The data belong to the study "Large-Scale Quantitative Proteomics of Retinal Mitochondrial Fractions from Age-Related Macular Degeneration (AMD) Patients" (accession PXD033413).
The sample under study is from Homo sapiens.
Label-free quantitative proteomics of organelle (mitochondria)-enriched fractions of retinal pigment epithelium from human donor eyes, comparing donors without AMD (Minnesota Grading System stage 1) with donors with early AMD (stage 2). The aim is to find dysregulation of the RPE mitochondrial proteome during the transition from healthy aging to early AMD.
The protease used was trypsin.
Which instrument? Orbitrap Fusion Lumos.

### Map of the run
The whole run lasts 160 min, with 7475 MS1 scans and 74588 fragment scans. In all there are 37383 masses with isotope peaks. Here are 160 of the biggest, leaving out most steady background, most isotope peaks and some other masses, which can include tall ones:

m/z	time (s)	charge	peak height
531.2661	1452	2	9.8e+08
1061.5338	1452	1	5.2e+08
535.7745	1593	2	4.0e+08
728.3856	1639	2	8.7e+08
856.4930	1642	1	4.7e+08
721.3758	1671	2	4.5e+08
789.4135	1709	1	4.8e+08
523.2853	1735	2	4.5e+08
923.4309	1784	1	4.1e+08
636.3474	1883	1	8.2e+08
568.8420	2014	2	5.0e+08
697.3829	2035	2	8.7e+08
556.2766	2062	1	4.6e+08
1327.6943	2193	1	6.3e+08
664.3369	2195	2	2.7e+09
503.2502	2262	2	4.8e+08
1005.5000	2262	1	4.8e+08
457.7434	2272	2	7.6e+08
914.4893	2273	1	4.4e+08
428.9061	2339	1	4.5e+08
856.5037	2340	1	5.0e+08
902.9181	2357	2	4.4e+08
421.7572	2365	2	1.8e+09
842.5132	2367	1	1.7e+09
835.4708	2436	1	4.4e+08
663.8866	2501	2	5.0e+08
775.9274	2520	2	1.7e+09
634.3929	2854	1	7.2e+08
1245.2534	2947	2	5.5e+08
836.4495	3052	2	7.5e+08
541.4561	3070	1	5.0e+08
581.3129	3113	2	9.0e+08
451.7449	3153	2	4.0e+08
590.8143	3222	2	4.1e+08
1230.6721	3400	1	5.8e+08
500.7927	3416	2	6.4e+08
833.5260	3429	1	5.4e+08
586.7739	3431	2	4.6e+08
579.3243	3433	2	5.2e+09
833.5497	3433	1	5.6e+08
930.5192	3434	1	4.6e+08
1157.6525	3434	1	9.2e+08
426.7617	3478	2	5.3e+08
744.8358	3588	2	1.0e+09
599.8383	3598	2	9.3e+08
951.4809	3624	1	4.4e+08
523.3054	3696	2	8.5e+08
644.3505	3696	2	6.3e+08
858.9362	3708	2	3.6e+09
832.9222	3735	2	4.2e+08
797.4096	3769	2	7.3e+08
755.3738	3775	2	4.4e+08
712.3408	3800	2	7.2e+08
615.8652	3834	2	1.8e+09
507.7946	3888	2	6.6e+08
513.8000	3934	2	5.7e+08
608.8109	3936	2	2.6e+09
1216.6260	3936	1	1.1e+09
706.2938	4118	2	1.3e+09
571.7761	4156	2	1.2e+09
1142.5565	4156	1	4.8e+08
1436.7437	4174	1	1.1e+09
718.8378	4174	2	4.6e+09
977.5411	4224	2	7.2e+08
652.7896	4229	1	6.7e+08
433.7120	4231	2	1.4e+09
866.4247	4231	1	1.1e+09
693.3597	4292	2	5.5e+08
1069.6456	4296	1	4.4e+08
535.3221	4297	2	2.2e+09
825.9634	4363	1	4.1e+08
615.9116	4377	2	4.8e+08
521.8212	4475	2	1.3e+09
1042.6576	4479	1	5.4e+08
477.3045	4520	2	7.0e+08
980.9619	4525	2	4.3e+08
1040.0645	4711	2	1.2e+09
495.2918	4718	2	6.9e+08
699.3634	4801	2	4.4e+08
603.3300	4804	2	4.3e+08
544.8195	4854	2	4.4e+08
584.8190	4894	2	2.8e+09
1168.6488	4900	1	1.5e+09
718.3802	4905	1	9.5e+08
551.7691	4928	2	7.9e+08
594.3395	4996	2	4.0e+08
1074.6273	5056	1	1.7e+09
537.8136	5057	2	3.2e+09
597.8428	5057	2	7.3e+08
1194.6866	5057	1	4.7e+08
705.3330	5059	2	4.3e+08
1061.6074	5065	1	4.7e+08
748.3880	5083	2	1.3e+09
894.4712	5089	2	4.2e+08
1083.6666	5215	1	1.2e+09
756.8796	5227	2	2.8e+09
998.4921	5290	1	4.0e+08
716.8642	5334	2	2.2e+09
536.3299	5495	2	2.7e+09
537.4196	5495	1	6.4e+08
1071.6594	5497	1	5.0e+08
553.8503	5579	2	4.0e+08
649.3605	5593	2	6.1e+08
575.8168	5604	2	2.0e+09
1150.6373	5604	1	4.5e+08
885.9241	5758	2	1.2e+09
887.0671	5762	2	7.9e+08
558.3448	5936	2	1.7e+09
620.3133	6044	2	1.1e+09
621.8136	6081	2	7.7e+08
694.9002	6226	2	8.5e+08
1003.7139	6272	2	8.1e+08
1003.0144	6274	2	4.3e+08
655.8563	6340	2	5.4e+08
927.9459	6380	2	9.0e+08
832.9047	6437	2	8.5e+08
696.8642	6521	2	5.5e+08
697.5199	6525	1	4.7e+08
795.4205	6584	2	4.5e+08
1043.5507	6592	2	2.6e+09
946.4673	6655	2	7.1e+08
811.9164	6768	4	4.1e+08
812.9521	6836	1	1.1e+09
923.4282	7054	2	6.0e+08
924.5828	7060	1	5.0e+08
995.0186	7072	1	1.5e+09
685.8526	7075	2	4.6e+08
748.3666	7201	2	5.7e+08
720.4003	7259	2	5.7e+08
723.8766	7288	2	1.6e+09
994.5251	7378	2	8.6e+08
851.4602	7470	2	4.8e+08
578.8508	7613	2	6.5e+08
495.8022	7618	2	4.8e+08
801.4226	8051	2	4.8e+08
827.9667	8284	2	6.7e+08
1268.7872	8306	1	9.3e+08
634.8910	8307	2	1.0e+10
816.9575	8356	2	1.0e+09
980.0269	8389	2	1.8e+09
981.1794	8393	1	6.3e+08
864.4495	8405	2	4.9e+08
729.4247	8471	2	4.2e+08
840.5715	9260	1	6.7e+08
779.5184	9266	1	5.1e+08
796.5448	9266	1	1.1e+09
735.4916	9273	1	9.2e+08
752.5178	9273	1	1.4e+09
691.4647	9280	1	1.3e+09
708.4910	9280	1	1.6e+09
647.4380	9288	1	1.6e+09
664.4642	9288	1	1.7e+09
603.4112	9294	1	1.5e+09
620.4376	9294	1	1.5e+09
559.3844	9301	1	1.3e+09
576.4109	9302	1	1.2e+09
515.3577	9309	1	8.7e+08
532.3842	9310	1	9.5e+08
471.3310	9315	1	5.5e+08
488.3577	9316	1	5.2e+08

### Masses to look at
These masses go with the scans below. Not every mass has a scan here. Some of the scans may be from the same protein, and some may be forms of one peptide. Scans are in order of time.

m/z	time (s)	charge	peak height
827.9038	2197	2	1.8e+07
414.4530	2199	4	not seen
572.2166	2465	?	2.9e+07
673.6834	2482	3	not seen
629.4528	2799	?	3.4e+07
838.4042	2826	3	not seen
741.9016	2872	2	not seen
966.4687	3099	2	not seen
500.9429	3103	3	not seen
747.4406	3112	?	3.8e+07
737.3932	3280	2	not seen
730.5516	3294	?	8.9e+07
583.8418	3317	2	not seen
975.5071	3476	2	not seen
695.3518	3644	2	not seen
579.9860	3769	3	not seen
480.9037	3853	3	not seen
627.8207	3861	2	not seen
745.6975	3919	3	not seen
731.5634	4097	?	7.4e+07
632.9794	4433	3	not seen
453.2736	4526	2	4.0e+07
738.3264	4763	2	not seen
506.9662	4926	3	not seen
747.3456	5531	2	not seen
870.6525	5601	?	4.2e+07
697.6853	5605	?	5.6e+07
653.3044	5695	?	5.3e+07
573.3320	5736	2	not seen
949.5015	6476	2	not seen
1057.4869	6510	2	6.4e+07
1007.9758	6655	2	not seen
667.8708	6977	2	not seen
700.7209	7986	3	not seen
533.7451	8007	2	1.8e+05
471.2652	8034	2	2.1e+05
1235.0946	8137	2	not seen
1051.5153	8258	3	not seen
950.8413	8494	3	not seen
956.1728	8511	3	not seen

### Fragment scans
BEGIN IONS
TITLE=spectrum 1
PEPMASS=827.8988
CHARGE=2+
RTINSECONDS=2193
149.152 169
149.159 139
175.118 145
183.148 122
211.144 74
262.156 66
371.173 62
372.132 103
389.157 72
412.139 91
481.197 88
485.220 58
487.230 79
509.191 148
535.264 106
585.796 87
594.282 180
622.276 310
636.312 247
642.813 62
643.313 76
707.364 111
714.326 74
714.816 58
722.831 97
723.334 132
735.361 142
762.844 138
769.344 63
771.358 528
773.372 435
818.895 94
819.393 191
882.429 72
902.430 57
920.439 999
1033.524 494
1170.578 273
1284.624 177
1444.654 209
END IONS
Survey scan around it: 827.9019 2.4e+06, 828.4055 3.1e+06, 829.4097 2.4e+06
Candidate: LPC(+57.02)NHIFHTSC(+57.02)LR, probability 99%
From: E3 ubiquitin-protein ligase synoviolin (SYVN1, Q86TM6)
Matched peaks: 175.118 [y1], 183.148 [a2], 211.144 [b2], 371.173 [b3], 372.132 [int. PC(+57.02)N], 412.139 [int. C(+57.02)NH], 485.220 [b4], 509.191 [int. PC(+57.02)NH], 535.264 [y4], 585.796 [y9^2+], 594.282 [a5], 622.276 [b5], 636.312 [y5], 642.813 [y10^2+], 643.313 [y10^2+ iso1], 707.364 [a6], 714.326 [y11-NH3^2+], 722.831 [y11^2+], 723.334 [y11^2+ iso1], 735.361 [b6], 762.844 [y12-NH3^2+], 769.344 [int. PC(+57.02)NHIF], 771.358 [y12^2+], 773.372 [y6], 818.895 [prec-H2O^2+], 819.393 [prec-NH3^2+], 882.429 [b7], 902.430 [y7-H2O], 920.439 [y7], 1033.524 [y8], 1170.578 [y9], 1284.624 [y10], 1444.654 [y11]

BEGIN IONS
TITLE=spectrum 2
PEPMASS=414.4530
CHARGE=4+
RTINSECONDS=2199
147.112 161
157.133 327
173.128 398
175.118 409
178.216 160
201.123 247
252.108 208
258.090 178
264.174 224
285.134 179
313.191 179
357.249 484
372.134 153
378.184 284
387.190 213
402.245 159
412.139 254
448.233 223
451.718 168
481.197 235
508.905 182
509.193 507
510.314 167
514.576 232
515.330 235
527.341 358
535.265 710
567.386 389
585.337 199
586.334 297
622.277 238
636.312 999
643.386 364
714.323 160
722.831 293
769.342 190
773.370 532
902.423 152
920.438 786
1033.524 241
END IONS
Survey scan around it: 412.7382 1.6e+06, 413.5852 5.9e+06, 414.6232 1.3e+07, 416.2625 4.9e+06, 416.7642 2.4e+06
The same neutral mass as scan 1, in a different charge state and at about the same time. The peaks in common include scan 1's b5, y1, y4, y5, y6, y7, y8 and y11^2+.
Candidate: LPC(+57.02)NHIFHTSC(+57.02)LR, probability 99%
From: E3 ubiquitin-protein ligase synoviolin (SYVN1, Q86TM6)
Matched peaks: 175.118 [y1], 252.108 [int. NH], 258.090 [int. PC(+57.02)], 285.134 [int. FH], 372.134 [int. PC(+57.02)N], 378.184 [y6-H2O^2+], 387.190 [y6^2+], 412.139 [int. C(+57.02)NH], 448.233 [y3], 451.718 [y7-H2O^2+], 509.193 [int. PC(+57.02)NH], 514.576 [y12^3+], 535.265 [y4], 622.277 [b5], 636.312 [y5], 714.323 [y11-NH3^2+], 722.831 [y11^2+], 769.342 [int. PC(+57.02)NHIF], 773.370 [y6], 902.423 [y7-H2O], 920.438 [y7], 1033.524 [y8]

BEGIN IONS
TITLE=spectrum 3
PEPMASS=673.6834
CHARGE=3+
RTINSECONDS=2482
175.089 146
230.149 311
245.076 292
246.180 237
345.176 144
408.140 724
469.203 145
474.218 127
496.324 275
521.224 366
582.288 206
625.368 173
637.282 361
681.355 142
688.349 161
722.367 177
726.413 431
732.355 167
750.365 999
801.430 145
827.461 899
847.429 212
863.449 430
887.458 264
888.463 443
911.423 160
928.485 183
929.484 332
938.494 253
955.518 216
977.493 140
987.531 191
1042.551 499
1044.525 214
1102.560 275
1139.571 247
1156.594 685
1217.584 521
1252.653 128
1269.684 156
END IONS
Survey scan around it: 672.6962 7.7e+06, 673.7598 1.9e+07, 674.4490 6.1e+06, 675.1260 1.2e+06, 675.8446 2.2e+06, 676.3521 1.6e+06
Candidate: TKDEYLINSQTTEHIVK, probability 99%
From: Isoleucine--tRNA ligase, mitochondrial (IARS2, Q9NSE4)
Matched peaks: 230.149 [b2], 245.076 [int. DE], 246.180 [y2], 345.176 [b3], 408.140 [int. DEY], 469.203 [int. TTEH], 474.218 [b4], 496.324 [y4], 521.224 [int. DEYL], 625.368 [y5], 637.282 [b5], 722.367 [a6], 726.413 [y6], 732.355 [b6-H2O], 750.365 [b6], 827.461 [y7], 863.449 [b7], 938.494 [y8-NH3], 955.518 [y8], 977.493 [b8], 1042.551 [y9], 1139.571 [y10-NH3], 1156.594 [y10], 1252.653 [y11-NH3], 1269.684 [y11]

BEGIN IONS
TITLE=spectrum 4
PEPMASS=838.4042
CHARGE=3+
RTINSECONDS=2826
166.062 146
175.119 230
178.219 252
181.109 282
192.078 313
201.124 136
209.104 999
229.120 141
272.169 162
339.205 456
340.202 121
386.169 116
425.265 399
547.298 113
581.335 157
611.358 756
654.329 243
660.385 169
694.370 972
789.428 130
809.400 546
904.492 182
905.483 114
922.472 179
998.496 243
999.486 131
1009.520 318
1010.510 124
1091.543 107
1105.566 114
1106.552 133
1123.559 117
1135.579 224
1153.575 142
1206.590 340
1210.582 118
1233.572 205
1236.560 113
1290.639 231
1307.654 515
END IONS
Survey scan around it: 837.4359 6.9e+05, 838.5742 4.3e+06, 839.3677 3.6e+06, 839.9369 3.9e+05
Candidate: AHPLQLEQSSDPSNSIDGPDHLR, probability 99%
From: Trafficking protein particle complex subunit 8 (TRAPPC8, Q9Y2L5)
Matched peaks: 175.119 [y1], 181.109 [a2], 201.124 [int. SI], 209.104 [b2], 229.120 [int. ID], 339.205 [int. PLQ], 386.169 [int. PSNS], 425.265 [y3], 547.298 [b5], 581.335 [int. PLQLE], 654.329 [y12^2+], 660.385 [b6], 694.370 [y6], 789.428 [b7], 809.400 [y7], 922.472 [y8], 1009.520 [y9], 1091.543 [b10], 1105.566 [y10-H2O], 1123.559 [y10], 1206.590 [b11], 1210.582 [y11], 1290.639 [y12-NH3], 1307.654 [y12]

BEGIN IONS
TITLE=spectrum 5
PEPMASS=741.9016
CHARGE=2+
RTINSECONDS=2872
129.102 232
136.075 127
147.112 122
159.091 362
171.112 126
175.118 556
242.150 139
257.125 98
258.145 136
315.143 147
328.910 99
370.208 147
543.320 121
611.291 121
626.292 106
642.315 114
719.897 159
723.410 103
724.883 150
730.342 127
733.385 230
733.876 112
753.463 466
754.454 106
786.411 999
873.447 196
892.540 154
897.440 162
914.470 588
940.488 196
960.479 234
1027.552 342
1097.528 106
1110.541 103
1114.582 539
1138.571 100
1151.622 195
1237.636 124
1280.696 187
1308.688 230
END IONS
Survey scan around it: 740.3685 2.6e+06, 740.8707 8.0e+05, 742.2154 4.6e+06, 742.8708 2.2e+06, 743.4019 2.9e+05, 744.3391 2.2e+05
Candidate: WQQMRPIPTVAR, probability 99%
From: Cytochrome P450 4V2 (CYP4V2, Q6ZWL3)
Matched peaks: 159.091 [immonium W], 175.118 [y1], 315.143 [b2], 543.320 [y5], 730.342 [b5], 733.385 [prec-NH3^2+], 753.463 [y7], 892.540 [y8-NH3], 940.488 [b7], 1138.571 [b9], 1151.622 [y10-NH3], 1237.636 [b10], 1280.696 [a11], 1308.688 [b11]

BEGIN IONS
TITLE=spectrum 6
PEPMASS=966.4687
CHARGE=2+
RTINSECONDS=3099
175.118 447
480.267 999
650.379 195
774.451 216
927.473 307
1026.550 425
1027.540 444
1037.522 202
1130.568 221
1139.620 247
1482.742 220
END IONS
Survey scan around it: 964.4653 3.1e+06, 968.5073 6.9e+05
Candidate: GYTQDNNIVNYGIPAHR, probability 90%
From: Latent-transforming growth factor beta-binding protein 3 (LTBP3, Q9NS15)
Matched peaks: 175.118 [y1], 480.267 [y4], 650.379 [y6], 927.473 [y8], 1026.550 [y9], 1139.620 [y10], 1482.742 [y13]

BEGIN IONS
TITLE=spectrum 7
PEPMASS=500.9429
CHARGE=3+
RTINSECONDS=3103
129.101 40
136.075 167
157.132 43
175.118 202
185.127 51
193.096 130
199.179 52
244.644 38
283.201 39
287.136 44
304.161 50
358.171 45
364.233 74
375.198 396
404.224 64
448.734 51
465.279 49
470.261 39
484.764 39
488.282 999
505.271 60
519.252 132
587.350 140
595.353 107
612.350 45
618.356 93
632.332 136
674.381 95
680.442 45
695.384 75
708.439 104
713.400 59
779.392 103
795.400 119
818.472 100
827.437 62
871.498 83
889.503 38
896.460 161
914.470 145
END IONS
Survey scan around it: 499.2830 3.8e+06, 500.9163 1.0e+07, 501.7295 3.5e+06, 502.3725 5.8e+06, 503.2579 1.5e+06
Candidate: ILHTFTNSVIAER, probability 99%
From: Cytochrome P450 4V2 (CYP4V2, Q6ZWL3)
Matched peaks: 157.132 [int. IA-CO], 175.118 [y1], 185.127 [int. IA], 199.179 [a2], 244.644 [y4^2+], 287.136 [y2-NH3], 304.161 [y2], 358.171 [y3-NH3], 364.233 [b3], 375.198 [y3], 448.734 [b8-H2O^2+], 465.279 [b4], 488.282 [y4], 587.350 [y5], 612.350 [b5], 674.381 [y6], 695.384 [b6-H2O], 713.400 [b6], 827.437 [b7], 896.460 [b8-H2O], 914.470 [b8]

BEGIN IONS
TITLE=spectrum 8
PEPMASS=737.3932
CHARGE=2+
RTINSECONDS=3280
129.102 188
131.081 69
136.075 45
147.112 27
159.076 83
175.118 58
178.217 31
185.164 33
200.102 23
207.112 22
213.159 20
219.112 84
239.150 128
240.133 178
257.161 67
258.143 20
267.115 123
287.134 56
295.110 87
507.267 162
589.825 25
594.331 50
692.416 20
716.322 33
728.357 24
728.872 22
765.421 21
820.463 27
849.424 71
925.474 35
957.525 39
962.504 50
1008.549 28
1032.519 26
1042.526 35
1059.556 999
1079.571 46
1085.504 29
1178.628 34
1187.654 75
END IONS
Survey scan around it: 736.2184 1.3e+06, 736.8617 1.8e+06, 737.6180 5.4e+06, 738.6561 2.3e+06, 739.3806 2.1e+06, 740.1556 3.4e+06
Candidate: SAQKPLLNDGQFR, probability 99%
From: Carnitine O-palmitoyltransferase 2, mitochondrial (CPT2, P23786)
Matched peaks: 131.081 [a2], 159.076 [b2], 175.118 [y1], 200.102 [int. AQ], 257.161 [int. QK], 287.134 [b3], 507.267 [y4], 594.331 [y10^2+], 728.872 [prec-NH3^2+], 849.424 [y7], 962.504 [y8], 1042.526 [y9-NH3], 1059.556 [y9], 1187.654 [y10]

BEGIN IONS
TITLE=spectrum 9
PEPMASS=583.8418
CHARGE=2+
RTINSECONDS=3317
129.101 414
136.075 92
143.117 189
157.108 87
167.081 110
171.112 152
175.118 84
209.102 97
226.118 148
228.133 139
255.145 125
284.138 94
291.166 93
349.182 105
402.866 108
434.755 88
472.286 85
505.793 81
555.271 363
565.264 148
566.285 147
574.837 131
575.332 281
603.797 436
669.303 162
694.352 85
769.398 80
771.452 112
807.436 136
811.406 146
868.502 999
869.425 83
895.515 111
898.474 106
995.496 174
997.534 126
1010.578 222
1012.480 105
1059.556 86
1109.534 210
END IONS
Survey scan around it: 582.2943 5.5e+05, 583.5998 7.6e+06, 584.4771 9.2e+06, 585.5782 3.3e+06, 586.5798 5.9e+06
Candidate: RPPLGFLNPR, probability 70%
From: Tripeptidyl-peptidase 1 (TPP1, O14773), if the peptide is right
Matched peaks: 157.108 [y1-H2O], 175.118 [y1], 255.145 [y2-NH3], 505.793 [y9^2+], 574.837 [prec-H2O^2+], 575.332 [prec-NH3^2+], 895.515 [b8], 1010.578 [y9]

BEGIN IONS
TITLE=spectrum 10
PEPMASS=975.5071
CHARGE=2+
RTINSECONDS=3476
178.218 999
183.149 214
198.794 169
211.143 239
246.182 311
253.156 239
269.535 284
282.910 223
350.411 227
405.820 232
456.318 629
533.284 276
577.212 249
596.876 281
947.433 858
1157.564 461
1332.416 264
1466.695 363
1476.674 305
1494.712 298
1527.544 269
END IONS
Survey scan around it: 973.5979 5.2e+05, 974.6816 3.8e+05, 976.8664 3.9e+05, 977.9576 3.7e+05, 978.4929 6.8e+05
Candidate: RSSQGATQMPLYSSPIVK, probability 60%
From: Hormone-sensitive lipase (LIPE, Q05469), if the peptide is right
Matched peaks: 246.182 [y2], 456.318 [y4], 947.433 [b9], 1157.564 [b11], 1476.674 [b14-H2O], 1494.712 [b14]

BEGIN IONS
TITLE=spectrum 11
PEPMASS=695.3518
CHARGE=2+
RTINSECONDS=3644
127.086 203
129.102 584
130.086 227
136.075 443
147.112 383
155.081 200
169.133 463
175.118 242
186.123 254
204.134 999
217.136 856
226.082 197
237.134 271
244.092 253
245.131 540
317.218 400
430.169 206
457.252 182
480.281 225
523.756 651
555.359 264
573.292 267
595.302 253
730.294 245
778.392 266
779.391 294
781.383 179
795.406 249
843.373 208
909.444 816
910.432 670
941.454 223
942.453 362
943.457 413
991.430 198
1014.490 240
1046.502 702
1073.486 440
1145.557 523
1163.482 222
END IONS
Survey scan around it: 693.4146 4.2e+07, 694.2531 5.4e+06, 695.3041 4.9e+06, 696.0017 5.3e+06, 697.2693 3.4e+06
Candidate: LMVHNWEYLGK, probability 99%
From: V-type proton ATPase subunit H (ATP6V1H, Q9UI12)
Matched peaks: 129.102 [y1-H2O], 130.086 [y1-NH3], 136.075 [immonium Y], 147.112 [y1], 186.123 [y2-H2O], 204.134 [y2], 217.136 [a2], 237.134 [int. VH], 245.131 [b2], 317.218 [y3], 430.169 [int. NWE], 480.281 [y4], 523.756 [y8^2+], 573.292 [y9^2+], 595.302 [b5], 781.383 [b6], 795.406 [y6], 909.444 [y7], 910.432 [b7], 1046.502 [y8], 1073.486 [b8]

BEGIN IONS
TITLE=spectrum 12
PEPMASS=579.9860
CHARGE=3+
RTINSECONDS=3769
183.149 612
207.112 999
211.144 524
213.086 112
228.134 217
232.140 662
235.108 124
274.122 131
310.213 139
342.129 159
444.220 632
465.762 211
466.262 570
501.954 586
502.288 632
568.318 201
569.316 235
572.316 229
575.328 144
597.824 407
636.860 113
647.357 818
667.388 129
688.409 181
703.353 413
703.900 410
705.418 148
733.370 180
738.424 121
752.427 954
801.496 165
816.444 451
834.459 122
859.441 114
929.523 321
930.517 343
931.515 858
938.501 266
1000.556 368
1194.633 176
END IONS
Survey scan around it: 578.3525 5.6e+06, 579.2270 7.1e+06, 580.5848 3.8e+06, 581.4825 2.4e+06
Candidate: AYPLVGHALLMKPDGR, probability 99%
From: Cytochrome P450 4V2 (CYP4V2, Q6ZWL3)
Matched peaks: 183.149 [int. PL-CO], 207.112 [a2], 211.144 [int. PL], 213.086 [int. PD], 232.140 [y2], 235.108 [b2], 310.213 [int. PLV], 444.220 [y4], 501.954 [y14^3+], 502.288 [y14^3+ iso1], 569.316 [y10^2+], 572.316 [y5], 575.328 [int. PLVGHA], 597.824 [y11^2+], 647.357 [y12^2+], 703.353 [y6], 703.900 [y13^2+], 752.427 [y14^2+], 816.444 [y7], 929.523 [y8], 1000.556 [y9], 1194.633 [y11]
Another precursor seems to contribute: IC(+57.02)PDESVAEAVANHVK, charge 3, m/z 580.28; its peaks: 274.122 [b2], 568.318 [y5], 667.388 [y6], 738.424 [y7], 938.501 [y9]

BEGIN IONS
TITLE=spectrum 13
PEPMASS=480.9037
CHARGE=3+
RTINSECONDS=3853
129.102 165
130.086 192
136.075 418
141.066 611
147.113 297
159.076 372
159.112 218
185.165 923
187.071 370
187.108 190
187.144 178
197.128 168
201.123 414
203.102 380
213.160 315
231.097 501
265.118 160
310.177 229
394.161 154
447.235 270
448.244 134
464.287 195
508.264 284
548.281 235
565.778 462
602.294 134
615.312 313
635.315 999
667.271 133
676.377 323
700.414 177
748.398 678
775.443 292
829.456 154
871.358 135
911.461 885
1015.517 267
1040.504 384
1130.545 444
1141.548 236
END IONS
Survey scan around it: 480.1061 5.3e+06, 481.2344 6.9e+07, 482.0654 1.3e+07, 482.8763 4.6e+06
Candidate: ADLTEYLSTHYK, probability 99%
From: Cytochrome b-c1 complex subunit 1, mitochondrial (UQCRC1, P31930)
Matched peaks: 129.102 [y1-H2O], 130.086 [y1-NH3], 136.075 [immonium Y], 147.113 [y1], 159.076 [a2], 187.071 [b2], 201.123 [int. LS], 203.102 [int. TE-CO], 231.097 [int. TE], 310.177 [y2], 394.161 [int. TEY], 447.235 [y3], 548.281 [y4], 635.315 [y5], 748.398 [y6], 911.461 [y7], 1040.504 [y8], 1141.548 [y9]
Another precursor seems to contribute: VLVDGEEHVGFLK, charge 3, m/z 481.26; its peaks: 213.160 [b2], 464.287 [y4], 700.414 [y6], 829.456 [y7], 1015.517 [y9], 1130.545 [y10]

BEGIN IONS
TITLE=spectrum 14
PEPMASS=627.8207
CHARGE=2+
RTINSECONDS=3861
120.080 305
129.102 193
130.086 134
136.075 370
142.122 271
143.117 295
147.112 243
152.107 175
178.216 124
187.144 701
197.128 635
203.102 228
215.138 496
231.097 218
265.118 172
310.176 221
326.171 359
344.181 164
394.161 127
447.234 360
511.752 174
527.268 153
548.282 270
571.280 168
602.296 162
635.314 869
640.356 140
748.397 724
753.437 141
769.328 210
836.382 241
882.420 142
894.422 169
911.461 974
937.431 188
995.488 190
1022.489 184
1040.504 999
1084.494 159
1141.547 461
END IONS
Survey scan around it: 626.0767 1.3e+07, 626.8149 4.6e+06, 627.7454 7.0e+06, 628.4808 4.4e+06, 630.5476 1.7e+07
Compared with scan 13, this peptide measures about 186.06 Da lighter. Recurring here: that scan's y2, y3, y4, y5, y6, y7, y8 and y9.
Candidate: LTEYLSTHYK, probability 99%
From: Cytochrome b-c1 complex subunit 1, mitochondrial (UQCRC1, P31930)
Matched peaks: 129.102 [y1-H2O], 130.086 [y1-NH3], 136.075 [immonium Y], 147.112 [y1], 187.144 [a2], 197.128 [b2-H2O], 203.102 [int. TE-CO], 215.138 [b2], 231.097 [int. TE], 310.176 [y2], 326.171 [b3-H2O], 344.181 [b3], 394.161 [int. TEY], 447.234 [y3], 511.752 [y8-H2O^2+], 548.282 [y4], 571.280 [y9^2+], 635.314 [y5], 748.397 [y6], 911.461 [y7], 1022.489 [y8-H2O], 1040.504 [y8], 1141.547 [y9]

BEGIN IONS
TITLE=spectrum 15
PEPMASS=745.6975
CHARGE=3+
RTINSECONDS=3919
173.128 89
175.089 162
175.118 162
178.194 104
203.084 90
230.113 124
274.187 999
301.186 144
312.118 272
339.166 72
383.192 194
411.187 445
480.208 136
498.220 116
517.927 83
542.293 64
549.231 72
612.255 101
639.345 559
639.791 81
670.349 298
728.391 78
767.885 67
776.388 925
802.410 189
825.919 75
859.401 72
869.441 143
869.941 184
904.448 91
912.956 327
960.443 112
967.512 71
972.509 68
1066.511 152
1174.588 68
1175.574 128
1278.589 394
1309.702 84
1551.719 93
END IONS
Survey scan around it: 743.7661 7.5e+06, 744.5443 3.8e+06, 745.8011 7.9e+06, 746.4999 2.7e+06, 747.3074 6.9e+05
Candidate: (-17.03)-QAEVSSVPDHLTSC(+57.02)VRPDVR, probability 90%
From: Autotaxin (ENPP2, Q13822)
Matched peaks: 175.118 [y1], 274.187 [y2], 312.118 [b3], 383.192 [a4], 411.187 [b4], 480.208 [b5-H2O], 498.220 [b5], 670.349 [y11^2+], 776.388 [y13^2+], 825.919 [y14^2+], 869.441 [y15^2+], 869.941 [y15^2+ iso1], 904.448 [y16-NH3^2+], 912.956 [y16^2+]

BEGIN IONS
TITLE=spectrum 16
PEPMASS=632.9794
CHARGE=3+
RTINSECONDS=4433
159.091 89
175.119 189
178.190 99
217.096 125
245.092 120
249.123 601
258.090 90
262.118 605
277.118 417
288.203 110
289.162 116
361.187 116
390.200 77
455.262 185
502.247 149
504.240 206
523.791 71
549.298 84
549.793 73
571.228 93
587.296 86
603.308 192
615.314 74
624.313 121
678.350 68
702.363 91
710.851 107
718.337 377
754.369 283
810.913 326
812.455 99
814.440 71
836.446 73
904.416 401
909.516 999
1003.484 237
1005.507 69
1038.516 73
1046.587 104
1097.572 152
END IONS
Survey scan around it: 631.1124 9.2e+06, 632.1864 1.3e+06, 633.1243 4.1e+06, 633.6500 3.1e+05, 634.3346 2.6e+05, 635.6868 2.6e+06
Candidate: FELSMNEHPPQGEILR, probability 99%
From: Cadherin-related family member 1 (CDHR1, Q96JP9)
Matched peaks: 175.119 [y1], 249.123 [a2], 277.118 [b2], 288.203 [y2], 390.200 [b3], 455.262 [y8^2+], 523.791 [y9^2+], 710.851 [y12^2+], 754.369 [y13^2+], 810.913 [y14^2+], 812.455 [y7], 909.516 [y8], 1046.587 [y9]
Another precursor seems to contribute: FNVWDVGGQDK, charge 2, m/z 632.80; its peaks: 262.118 [b2], 361.187 [b3], 504.240 [y5], 603.308 [y6], 718.337 [y7], 904.416 [y8], 1003.484 [y9]

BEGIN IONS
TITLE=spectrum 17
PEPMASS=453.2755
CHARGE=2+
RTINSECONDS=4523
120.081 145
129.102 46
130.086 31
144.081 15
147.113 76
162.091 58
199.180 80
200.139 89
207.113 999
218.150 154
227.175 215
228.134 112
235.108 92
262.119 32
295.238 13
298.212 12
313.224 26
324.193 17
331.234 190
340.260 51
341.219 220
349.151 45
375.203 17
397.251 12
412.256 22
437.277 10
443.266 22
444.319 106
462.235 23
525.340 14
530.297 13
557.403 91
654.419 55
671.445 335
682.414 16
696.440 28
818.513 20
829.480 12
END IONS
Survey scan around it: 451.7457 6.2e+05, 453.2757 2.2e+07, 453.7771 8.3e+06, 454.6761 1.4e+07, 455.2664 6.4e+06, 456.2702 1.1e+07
Candidate: SFNLIIAK, probability 99%
From: Carnitine O-palmitoyltransferase 2, mitochondrial (CPT2, P23786)
Matched peaks: 120.081 [immonium F], 129.102 [y1-H2O], 130.086 [y1-NH3], 147.113 [y1], 199.180 [int. LI-CO], 200.139 [y2-H2O], 207.113 [a2], 218.150 [y2], 227.175 [int. LI], 228.134 [int. NL], 235.108 [b2], 262.119 [int. FN], 298.212 [int. IIA], 313.224 [y3-H2O], 331.234 [y3], 340.260 [int. LII], 341.219 [int. NLI], 349.151 [b3], 375.203 [int. FNL], 444.319 [y4], 462.235 [b4], 557.403 [y5], 654.419 [y6-NH3], 671.445 [y6], 818.513 [y7]

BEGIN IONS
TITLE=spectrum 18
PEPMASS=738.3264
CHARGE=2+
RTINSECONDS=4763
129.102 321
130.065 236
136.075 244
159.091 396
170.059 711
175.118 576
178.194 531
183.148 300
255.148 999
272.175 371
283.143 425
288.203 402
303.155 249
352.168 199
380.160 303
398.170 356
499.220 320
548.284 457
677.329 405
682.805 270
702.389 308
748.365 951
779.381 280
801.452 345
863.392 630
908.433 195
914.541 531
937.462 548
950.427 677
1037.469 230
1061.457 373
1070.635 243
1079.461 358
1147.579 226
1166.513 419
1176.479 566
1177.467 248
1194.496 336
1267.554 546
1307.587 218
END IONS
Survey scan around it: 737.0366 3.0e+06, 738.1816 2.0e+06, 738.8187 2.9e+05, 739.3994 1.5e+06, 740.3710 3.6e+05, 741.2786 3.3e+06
Candidate: no reliable match

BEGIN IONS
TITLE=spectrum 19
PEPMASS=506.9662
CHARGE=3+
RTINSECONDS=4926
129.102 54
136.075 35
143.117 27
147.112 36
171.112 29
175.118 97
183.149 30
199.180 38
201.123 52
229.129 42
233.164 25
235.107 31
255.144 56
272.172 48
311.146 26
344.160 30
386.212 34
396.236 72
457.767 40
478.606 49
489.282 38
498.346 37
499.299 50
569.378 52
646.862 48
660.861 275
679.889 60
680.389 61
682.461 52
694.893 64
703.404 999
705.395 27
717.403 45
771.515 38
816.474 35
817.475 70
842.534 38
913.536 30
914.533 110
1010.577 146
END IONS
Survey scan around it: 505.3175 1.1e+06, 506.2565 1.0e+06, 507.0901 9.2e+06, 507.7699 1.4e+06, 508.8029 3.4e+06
Candidate: ILS(-18.01)GRPPLGFLNPR, probability 85%
From: Tripeptidyl-peptidase 1 (TPP1, O14773)
Matched peaks: 143.117 [int. LG-CO], 171.112 [int. LG], 175.118 [y1], 199.180 [a2], 255.144 [y2-NH3], 272.172 [y2], 386.212 [y3], 396.236 [int. LS(-18.01)GR], 499.299 [y4], 646.862 [y12^2+], 694.893 [y13-NH3^2+], 703.404 [y13^2+], 816.474 [y7], 913.536 [y8], 1010.577 [y9]

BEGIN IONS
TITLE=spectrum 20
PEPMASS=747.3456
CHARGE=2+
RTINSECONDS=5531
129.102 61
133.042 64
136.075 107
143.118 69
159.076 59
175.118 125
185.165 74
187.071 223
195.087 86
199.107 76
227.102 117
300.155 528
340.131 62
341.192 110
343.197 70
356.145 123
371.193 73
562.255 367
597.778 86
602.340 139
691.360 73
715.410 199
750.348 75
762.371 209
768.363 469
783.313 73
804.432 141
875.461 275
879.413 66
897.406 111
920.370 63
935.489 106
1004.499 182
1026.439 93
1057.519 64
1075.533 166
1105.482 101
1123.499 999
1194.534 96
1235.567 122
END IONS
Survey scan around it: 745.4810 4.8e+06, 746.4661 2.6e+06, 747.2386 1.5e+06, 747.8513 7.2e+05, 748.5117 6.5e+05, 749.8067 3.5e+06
Candidate: GELAPEEPSQDHGK, probability 99%
From: Acyl-CoA 6-desaturase (FADS2, O95864)
Matched peaks: 129.102 [y1-H2O], 159.076 [a2], 187.071 [b2], 195.087 [int. HG], 199.107 [int. PE-CO], 227.102 [int. PE], 300.155 [b3], 341.192 [y3], 343.197 [a4], 356.145 [int. PEE], 371.193 [b4], 562.255 [y10^2+], 597.778 [y11^2+], 750.348 [y7-H2O], 768.363 [y7], 897.406 [y8], 1026.439 [y9], 1105.482 [y10-H2O], 1123.499 [y10], 1194.534 [y11]

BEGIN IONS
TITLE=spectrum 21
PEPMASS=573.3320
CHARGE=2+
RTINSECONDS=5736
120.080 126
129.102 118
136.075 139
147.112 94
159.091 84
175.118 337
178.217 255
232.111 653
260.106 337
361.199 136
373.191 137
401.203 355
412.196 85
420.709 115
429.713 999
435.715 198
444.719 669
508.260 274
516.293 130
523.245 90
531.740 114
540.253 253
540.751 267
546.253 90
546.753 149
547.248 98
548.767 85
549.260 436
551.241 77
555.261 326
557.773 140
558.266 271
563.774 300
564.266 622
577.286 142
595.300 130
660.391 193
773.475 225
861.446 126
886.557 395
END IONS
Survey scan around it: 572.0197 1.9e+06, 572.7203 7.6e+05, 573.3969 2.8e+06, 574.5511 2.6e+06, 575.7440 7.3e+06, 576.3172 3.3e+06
Candidate: C(+57.02)VLLSAELLK, probability 90%
From: Trafficking protein particle complex subunit 8 (TRAPPC8, Q9Y2L5)
Matched peaks: 129.102 [y1-H2O], 147.112 [y1], 232.111 [a2], 260.106 [b2], 373.191 [b3], 401.203 [int. LSAE], 660.391 [y6], 773.475 [y7], 886.557 [y8]

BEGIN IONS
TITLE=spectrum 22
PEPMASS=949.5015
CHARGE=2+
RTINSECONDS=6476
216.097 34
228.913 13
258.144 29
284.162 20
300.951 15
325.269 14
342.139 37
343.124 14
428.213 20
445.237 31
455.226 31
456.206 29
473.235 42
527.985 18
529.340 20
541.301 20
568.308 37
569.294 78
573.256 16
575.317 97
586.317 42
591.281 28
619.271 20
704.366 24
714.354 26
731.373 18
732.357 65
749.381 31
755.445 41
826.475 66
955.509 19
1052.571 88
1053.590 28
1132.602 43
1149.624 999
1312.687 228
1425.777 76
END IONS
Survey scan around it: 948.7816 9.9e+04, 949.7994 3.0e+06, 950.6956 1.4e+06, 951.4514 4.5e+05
Candidate: NTSGLLYPPEAPELQIR, probability 99%
From: Trafficking protein particle complex subunit 8 (TRAPPC8, Q9Y2L5)
Matched peaks: 216.097 [b2], 258.144 [int. SGL], 342.139 [b4-H2O], 343.124 [b4-NH3], 445.237 [a5], 455.226 [b5-H2O], 456.206 [b5-NH3], 473.235 [b5], 529.340 [y4], 568.308 [b6-H2O], 569.294 [b6-NH3], 575.317 [y10^2+], 586.317 [b6], 731.373 [b7-H2O], 732.357 [b7-NH3], 749.381 [b7], 755.445 [y6], 826.475 [y7], 955.509 [y8], 1052.571 [y9], 1132.602 [y10-NH3], 1149.624 [y10], 1312.687 [y11], 1425.777 [y12]

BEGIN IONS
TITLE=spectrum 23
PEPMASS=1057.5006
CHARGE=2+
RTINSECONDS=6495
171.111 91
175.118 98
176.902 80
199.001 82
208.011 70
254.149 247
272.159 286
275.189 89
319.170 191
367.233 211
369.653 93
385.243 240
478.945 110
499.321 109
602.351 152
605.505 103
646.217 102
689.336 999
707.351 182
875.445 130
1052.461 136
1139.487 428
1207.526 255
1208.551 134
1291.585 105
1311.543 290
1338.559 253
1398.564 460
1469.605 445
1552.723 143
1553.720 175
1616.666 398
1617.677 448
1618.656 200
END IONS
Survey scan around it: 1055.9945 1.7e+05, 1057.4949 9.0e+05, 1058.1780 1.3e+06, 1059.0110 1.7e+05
Candidate: GLTLLFASGDSGAGC(+57.02)W(+15.99)SVSGR, probability 70%
From: Tripeptidyl-peptidase 1 (TPP1, O14773), if the peptide is right
Matched peaks: 171.111 [b2], 175.118 [y1], 254.149 [b3-H2O], 272.159 [b3], 319.170 [y3], 367.233 [b4-H2O], 385.243 [b4], 689.336 [y6-H2O], 707.351 [y6], 1052.461 [y10], 1139.487 [y11], 1311.543 [y13], 1398.564 [y14], 1469.605 [y15], 1616.666 [y16], 1617.677 [y16 iso1]

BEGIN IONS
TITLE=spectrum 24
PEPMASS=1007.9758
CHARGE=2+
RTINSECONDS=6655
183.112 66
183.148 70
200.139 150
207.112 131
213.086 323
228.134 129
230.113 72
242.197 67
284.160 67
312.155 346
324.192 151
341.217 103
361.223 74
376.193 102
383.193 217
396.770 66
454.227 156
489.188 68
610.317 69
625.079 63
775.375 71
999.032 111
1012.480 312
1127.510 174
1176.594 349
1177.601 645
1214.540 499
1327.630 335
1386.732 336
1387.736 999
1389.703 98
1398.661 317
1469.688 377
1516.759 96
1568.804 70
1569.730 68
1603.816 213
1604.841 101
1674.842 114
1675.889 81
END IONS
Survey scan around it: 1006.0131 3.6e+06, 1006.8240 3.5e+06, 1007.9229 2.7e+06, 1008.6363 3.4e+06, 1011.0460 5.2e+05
Candidate: AYPDVAALSDGYW(+31.99)VVSNR, probability 35%
From: Tripeptidyl-peptidase 1 (TPP1, O14773), if the peptide is right
Matched peaks: 207.112 [a2], 312.155 [int. PDV], 376.193 [y3], 383.193 [int. PDVA], 454.227 [int. PDVAA], 775.375 [y6-NH3], 1012.480 [y8], 1127.510 [y9], 1214.540 [y10], 1327.630 [y11], 1398.661 [y12], 1469.688 [y13]

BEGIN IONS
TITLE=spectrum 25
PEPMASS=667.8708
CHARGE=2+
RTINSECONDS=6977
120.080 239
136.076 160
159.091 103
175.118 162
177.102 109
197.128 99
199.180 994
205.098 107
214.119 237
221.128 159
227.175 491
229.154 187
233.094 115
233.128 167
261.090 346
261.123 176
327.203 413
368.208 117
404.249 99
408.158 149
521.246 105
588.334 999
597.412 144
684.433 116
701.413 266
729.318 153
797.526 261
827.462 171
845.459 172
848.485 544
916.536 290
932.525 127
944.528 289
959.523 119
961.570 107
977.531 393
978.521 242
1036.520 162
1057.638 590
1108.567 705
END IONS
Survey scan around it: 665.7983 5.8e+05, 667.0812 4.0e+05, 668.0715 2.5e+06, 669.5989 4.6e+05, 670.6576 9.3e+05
Candidate: LIMEFLPSGSLK, probability 99%
From: Tyrosine-protein kinase JAK1 (JAK1, P23458)
Matched peaks: 120.080 [immonium F], 199.180 [a2], 227.175 [b2], 233.094 [int. ME-CO], 261.090 [int. ME], 404.249 [y4], 408.158 [int. MEF], 588.334 [y6], 701.413 [y7], 848.485 [y8], 959.523 [y9-H2O], 977.531 [y9], 1108.567 [y10]
Another precursor seems to contribute: RPNPPPVSVPYLSPLVLR, charge 3, m/z 667.72; its peaks: 175.118 [y1], 684.433 [y6], 797.526 [y7], 845.459 [b8], 944.528 [b9], 1057.638 [y9]

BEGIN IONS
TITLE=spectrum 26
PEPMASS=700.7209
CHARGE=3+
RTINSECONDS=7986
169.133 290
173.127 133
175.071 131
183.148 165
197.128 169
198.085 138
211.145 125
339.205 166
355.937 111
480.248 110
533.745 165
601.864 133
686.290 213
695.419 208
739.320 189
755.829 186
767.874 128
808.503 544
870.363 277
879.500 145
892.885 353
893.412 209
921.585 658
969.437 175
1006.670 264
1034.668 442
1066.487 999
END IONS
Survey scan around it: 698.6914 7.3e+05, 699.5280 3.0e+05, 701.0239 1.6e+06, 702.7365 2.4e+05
Candidate: RPILQSLLLPVMDQDYAK, probability 90%
From: ER membrane protein complex subunit 1 (EMC1, Q8N766)
Matched peaks: 169.133 [int. PV-CO], 183.148 [int. PI-CO], 197.128 [int. PV], 211.145 [int. PI], 339.205 [b6-H2O^2+], 533.745 [y9^2+], 695.419 [b6], 739.320 [y6], 808.503 [b7], 870.363 [y7], 921.585 [b8], 969.437 [y8], 1006.670 [a9], 1034.668 [b9], 1066.487 [y9]

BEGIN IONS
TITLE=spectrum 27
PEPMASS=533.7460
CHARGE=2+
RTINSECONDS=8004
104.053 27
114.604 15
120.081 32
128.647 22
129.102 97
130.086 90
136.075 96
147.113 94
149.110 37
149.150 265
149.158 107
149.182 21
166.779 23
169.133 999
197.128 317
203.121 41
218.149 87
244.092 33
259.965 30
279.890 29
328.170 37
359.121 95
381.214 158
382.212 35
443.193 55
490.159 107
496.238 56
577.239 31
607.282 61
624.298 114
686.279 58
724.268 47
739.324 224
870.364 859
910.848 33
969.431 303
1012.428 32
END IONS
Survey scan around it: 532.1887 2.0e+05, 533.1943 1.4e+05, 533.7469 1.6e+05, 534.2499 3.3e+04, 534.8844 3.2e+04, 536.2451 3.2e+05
Relative to scan 26, the neutral mass is about 1033.66 Da lighter. Recurring here: scan 26's y6, y7 and y8.
Candidate: PVMDQDYAK, probability 99%
From: ER membrane protein complex subunit 1 (EMC1, Q8N766)
Matched peaks: 104.053 [immonium M], 129.102 [y1-H2O], 130.086 [y1-NH3], 136.075 [immonium Y], 147.113 [y1], 169.133 [a2], 197.128 [b2], 218.149 [y2], 244.092 [int. DQ], 328.170 [b3], 359.121 [int. DQD], 381.214 [y3], 443.193 [b4], 490.159 [int. MDQD], 496.238 [y4], 624.298 [y5], 686.279 [b6], 739.324 [y6], 870.364 [y7], 969.431 [y8]

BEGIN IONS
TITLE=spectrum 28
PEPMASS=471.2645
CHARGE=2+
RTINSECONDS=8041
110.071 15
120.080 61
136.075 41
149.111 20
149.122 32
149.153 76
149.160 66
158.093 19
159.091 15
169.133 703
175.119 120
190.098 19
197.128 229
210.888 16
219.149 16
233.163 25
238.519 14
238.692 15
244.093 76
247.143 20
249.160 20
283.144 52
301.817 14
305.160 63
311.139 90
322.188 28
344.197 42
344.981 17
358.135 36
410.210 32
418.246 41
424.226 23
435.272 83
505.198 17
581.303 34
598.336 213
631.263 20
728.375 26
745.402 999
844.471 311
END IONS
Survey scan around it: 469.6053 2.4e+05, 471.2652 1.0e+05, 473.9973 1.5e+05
Candidate: PVFYLFR, probability 99%
From: Endoplasmic reticulum resident protein 29 (ERP29, P30040)
Matched peaks: 120.080 [immonium F], 136.075 [immonium Y], 158.093 [y1-NH3], 169.133 [a2], 175.119 [y1], 197.128 [b2], 219.149 [int. VF-CO], 247.143 [int. VF], 283.144 [int. FY-CO], 305.160 [y2-NH3], 311.139 [int. FY], 322.188 [y2], 344.197 [b3], 410.210 [int. VFY], 418.246 [y3-NH3], 424.226 [int. FYL], 435.272 [y3], 581.303 [y4-NH3], 598.336 [y4], 728.375 [y5-NH3], 745.402 [y5], 844.471 [y6]

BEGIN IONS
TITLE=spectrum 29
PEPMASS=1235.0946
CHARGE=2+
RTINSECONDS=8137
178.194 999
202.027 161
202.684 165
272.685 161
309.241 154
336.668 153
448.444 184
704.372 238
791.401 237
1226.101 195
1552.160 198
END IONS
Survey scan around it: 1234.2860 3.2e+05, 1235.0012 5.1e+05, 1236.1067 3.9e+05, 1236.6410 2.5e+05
Candidate: DTGSGGSVTYFLQNLHSPFAVDR at M+1, probability 60%
From: Cadherin-related family member 1 (CDHR1, Q96JP9), if the peptide is right
Matched peaks: 704.372 [y6], 791.401 [y7], 1226.101 [prec-NH3^2+]

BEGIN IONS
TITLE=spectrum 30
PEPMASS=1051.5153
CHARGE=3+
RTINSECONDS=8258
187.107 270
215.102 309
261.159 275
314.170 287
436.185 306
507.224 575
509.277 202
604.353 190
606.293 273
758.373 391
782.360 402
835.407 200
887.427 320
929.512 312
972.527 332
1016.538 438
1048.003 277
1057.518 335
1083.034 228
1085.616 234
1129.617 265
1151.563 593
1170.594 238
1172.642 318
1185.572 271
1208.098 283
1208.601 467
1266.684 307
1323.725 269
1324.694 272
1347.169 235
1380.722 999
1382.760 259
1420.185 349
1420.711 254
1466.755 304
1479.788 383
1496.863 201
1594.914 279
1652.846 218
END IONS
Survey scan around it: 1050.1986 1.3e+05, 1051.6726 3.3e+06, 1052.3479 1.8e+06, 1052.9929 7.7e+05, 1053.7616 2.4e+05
Candidate: no reliable match

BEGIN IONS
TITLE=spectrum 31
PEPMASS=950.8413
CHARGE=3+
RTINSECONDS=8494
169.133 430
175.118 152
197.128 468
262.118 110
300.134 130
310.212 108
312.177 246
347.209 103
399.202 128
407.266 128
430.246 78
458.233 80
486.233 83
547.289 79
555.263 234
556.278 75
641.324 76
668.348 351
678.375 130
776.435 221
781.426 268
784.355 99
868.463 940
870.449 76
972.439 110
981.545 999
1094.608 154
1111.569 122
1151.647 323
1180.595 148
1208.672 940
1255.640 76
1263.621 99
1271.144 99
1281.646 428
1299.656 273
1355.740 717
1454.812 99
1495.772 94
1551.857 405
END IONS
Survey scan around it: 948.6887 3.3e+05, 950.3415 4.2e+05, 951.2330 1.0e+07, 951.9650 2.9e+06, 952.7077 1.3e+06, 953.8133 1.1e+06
Candidate: VPIPW(+15.99)VSGTSASTPVFGGILSLINEHR, probability 60%
From: Tripeptidyl-peptidase 1 (TPP1, O14773), if the peptide is right
Matched peaks: 169.133 [a2], 175.118 [y1], 197.128 [b2], 262.118 [int. FGG], 300.134 [int. PW(+15.99)], 310.212 [b3], 312.177 [y2], 399.202 [int. PW(+15.99)V], 407.266 [b4], 486.233 [int. PW(+15.99)VS], 555.263 [y4], 668.348 [y5], 678.375 [y12^2+], 776.435 [y14^2+], 781.426 [y6], 868.463 [y7], 981.545 [y8], 1111.569 [b11], 1151.647 [y10], 1180.595 [b12-H2O], 1208.672 [y11], 1271.144 [y24^2+], 1281.646 [b13-H2O], 1299.656 [b13], 1355.740 [y12], 1454.812 [y13], 1495.772 [b15], 1551.857 [y14]

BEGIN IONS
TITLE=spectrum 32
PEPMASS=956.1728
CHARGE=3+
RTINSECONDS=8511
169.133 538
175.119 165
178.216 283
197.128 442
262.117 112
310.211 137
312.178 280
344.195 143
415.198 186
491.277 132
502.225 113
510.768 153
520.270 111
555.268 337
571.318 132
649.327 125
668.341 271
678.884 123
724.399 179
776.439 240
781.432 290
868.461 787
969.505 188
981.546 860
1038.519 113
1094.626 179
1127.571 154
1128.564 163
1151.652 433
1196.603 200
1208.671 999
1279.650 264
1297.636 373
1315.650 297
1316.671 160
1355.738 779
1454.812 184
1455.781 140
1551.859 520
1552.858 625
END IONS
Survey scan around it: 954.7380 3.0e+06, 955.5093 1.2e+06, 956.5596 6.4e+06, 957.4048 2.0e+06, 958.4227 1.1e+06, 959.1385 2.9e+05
Candidate: VPIPW(+31.99)VSGTSASTPVFGGILSLINEHR, probability 80%
From: Tripeptidyl-peptidase 1 (TPP1, O14773), if the peptide is right
Matched peaks: 169.133 [a2], 175.119 [y1], 197.128 [b2], 262.117 [int. FGG], 310.211 [b3], 312.178 [y2], 344.195 [int. PVF], 415.198 [int. PW(+31.99)V], 491.277 [y8^2+], 555.268 [y4], 668.341 [y5], 724.399 [b6], 776.439 [y14^2+], 781.432 [y6], 868.461 [b8], 969.505 [b9], 981.546 [y8], 1038.519 [b10-H2O], 1094.626 [y9], 1127.571 [b11], 1151.652 [y10], 1196.603 [b12-H2O], 1208.671 [y11], 1297.636 [b13-H2O], 1315.650 [b13], 1355.738 [y12], 1454.812 [y13], 1551.859 [y14], 1552.858 [y14 iso1]

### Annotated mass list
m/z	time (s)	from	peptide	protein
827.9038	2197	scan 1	LPC(+57.02)NHIFHTSC(+57.02)LR	SYVN1
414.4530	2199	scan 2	LPC(+57.02)NHIFHTSC(+57.02)LR	SYVN1
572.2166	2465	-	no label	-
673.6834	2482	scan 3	TKDEYLINSQTTEHIVK	IARS2
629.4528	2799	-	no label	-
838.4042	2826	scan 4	AHPLQLEQSSDPSNSIDGPDHLR	TRAPPC8
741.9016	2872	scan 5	WQQMRPIPTVAR	CYP4V2
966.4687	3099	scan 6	GYTQDNNIVNYGIPAHR	LTBP3
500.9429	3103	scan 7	ILHTFTNSVIAER	CYP4V2
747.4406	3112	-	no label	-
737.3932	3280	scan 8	SAQKPLLNDGQFR	CPT2
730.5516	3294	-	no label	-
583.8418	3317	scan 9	RPPLGFLNPR (uncertain)	TPP1, if the peptide is right
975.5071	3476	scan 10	RSSQGATQMPLYSSPIVK (uncertain)	LIPE, if the peptide is right
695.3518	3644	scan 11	LMVHNWEYLGK	ATP6V1H
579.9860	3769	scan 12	AYPLVGHALLMKPDGR	CYP4V2
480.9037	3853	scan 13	ADLTEYLSTHYK	UQCRC1
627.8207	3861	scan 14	LTEYLSTHYK	UQCRC1
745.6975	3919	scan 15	(-17.03)-QAEVSSVPDHLTSC(+57.02)VRPDVR	ENPP2
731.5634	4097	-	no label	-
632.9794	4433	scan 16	FELSMNEHPPQGEILR	CDHR1
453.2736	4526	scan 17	SFNLIIAK	CPT2
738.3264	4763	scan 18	no label	-
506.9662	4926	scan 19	ILS(-18.01)GRPPLGFLNPR	TPP1
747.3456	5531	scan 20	GELAPEEPSQDHGK	FADS2
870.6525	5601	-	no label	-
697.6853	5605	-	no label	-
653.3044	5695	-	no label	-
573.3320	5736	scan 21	C(+57.02)VLLSAELLK	TRAPPC8
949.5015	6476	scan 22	NTSGLLYPPEAPELQIR	TRAPPC8
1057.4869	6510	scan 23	GLTLLFASGDSGAGC(+57.02)W(+15.99)SVSGR (uncertain)	TPP1, if the peptide is right
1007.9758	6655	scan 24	AYPDVAALSDGYW(+31.99)VVSNR (only a guess)	TPP1, if the peptide is right
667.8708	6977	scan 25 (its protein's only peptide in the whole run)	LIMEFLPSGSLK	JAK1 (rests on one peptide)
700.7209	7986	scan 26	RPILQSLLLPVMDQDYAK	EMC1
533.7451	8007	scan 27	PVMDQDYAK	EMC1
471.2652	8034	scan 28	PVFYLFR	ERP29
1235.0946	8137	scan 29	DTGSGGSVTYFLQNLHSPFAVDR at M+1 (uncertain)	CDHR1, if the peptide is right
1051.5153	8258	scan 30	no label	-
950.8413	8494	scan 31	VPIPW(+15.99)VSGTSASTPVFGGILSLINEHR (uncertain)	TPP1, if the peptide is right
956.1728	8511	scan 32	VPIPW(+31.99)VSGTSASTPVFGGILSLINEHR (uncertain)	TPP1, if the peptide is right

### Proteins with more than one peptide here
- Scans 4, 21 and 22: 3 peptides of Trafficking protein particle complex subunit 8 (TRAPPC8, Q9Y2L5). These scans cover residues 297-319, 408-424 and 505-514 of its 1435 residues.
- Scans 5, 7 and 12: 3 peptides of Cytochrome P450 4V2 (CYP4V2, Q6ZWL3). These scans cover residues 44-71 and 260-272 of its 525 residues.
- Scans 8 and 17: 2 peptides of Carnitine O-palmitoyltransferase 2, mitochondrial (CPT2, P23786). These scans cover residues 66-78 and 355-362 of its 658 residues.
- Scans 13 and 14: 2 peptides of Cytochrome b-c1 complex subunit 1, mitochondrial (UQCRC1, P31930). These scans cover residues 214-225 of its 480 residues.
- Scans 26 and 27: 2 peptides of ER membrane protein complex subunit 1 (EMC1, Q8N766). These scans cover residues 621-638 of its 993 residues.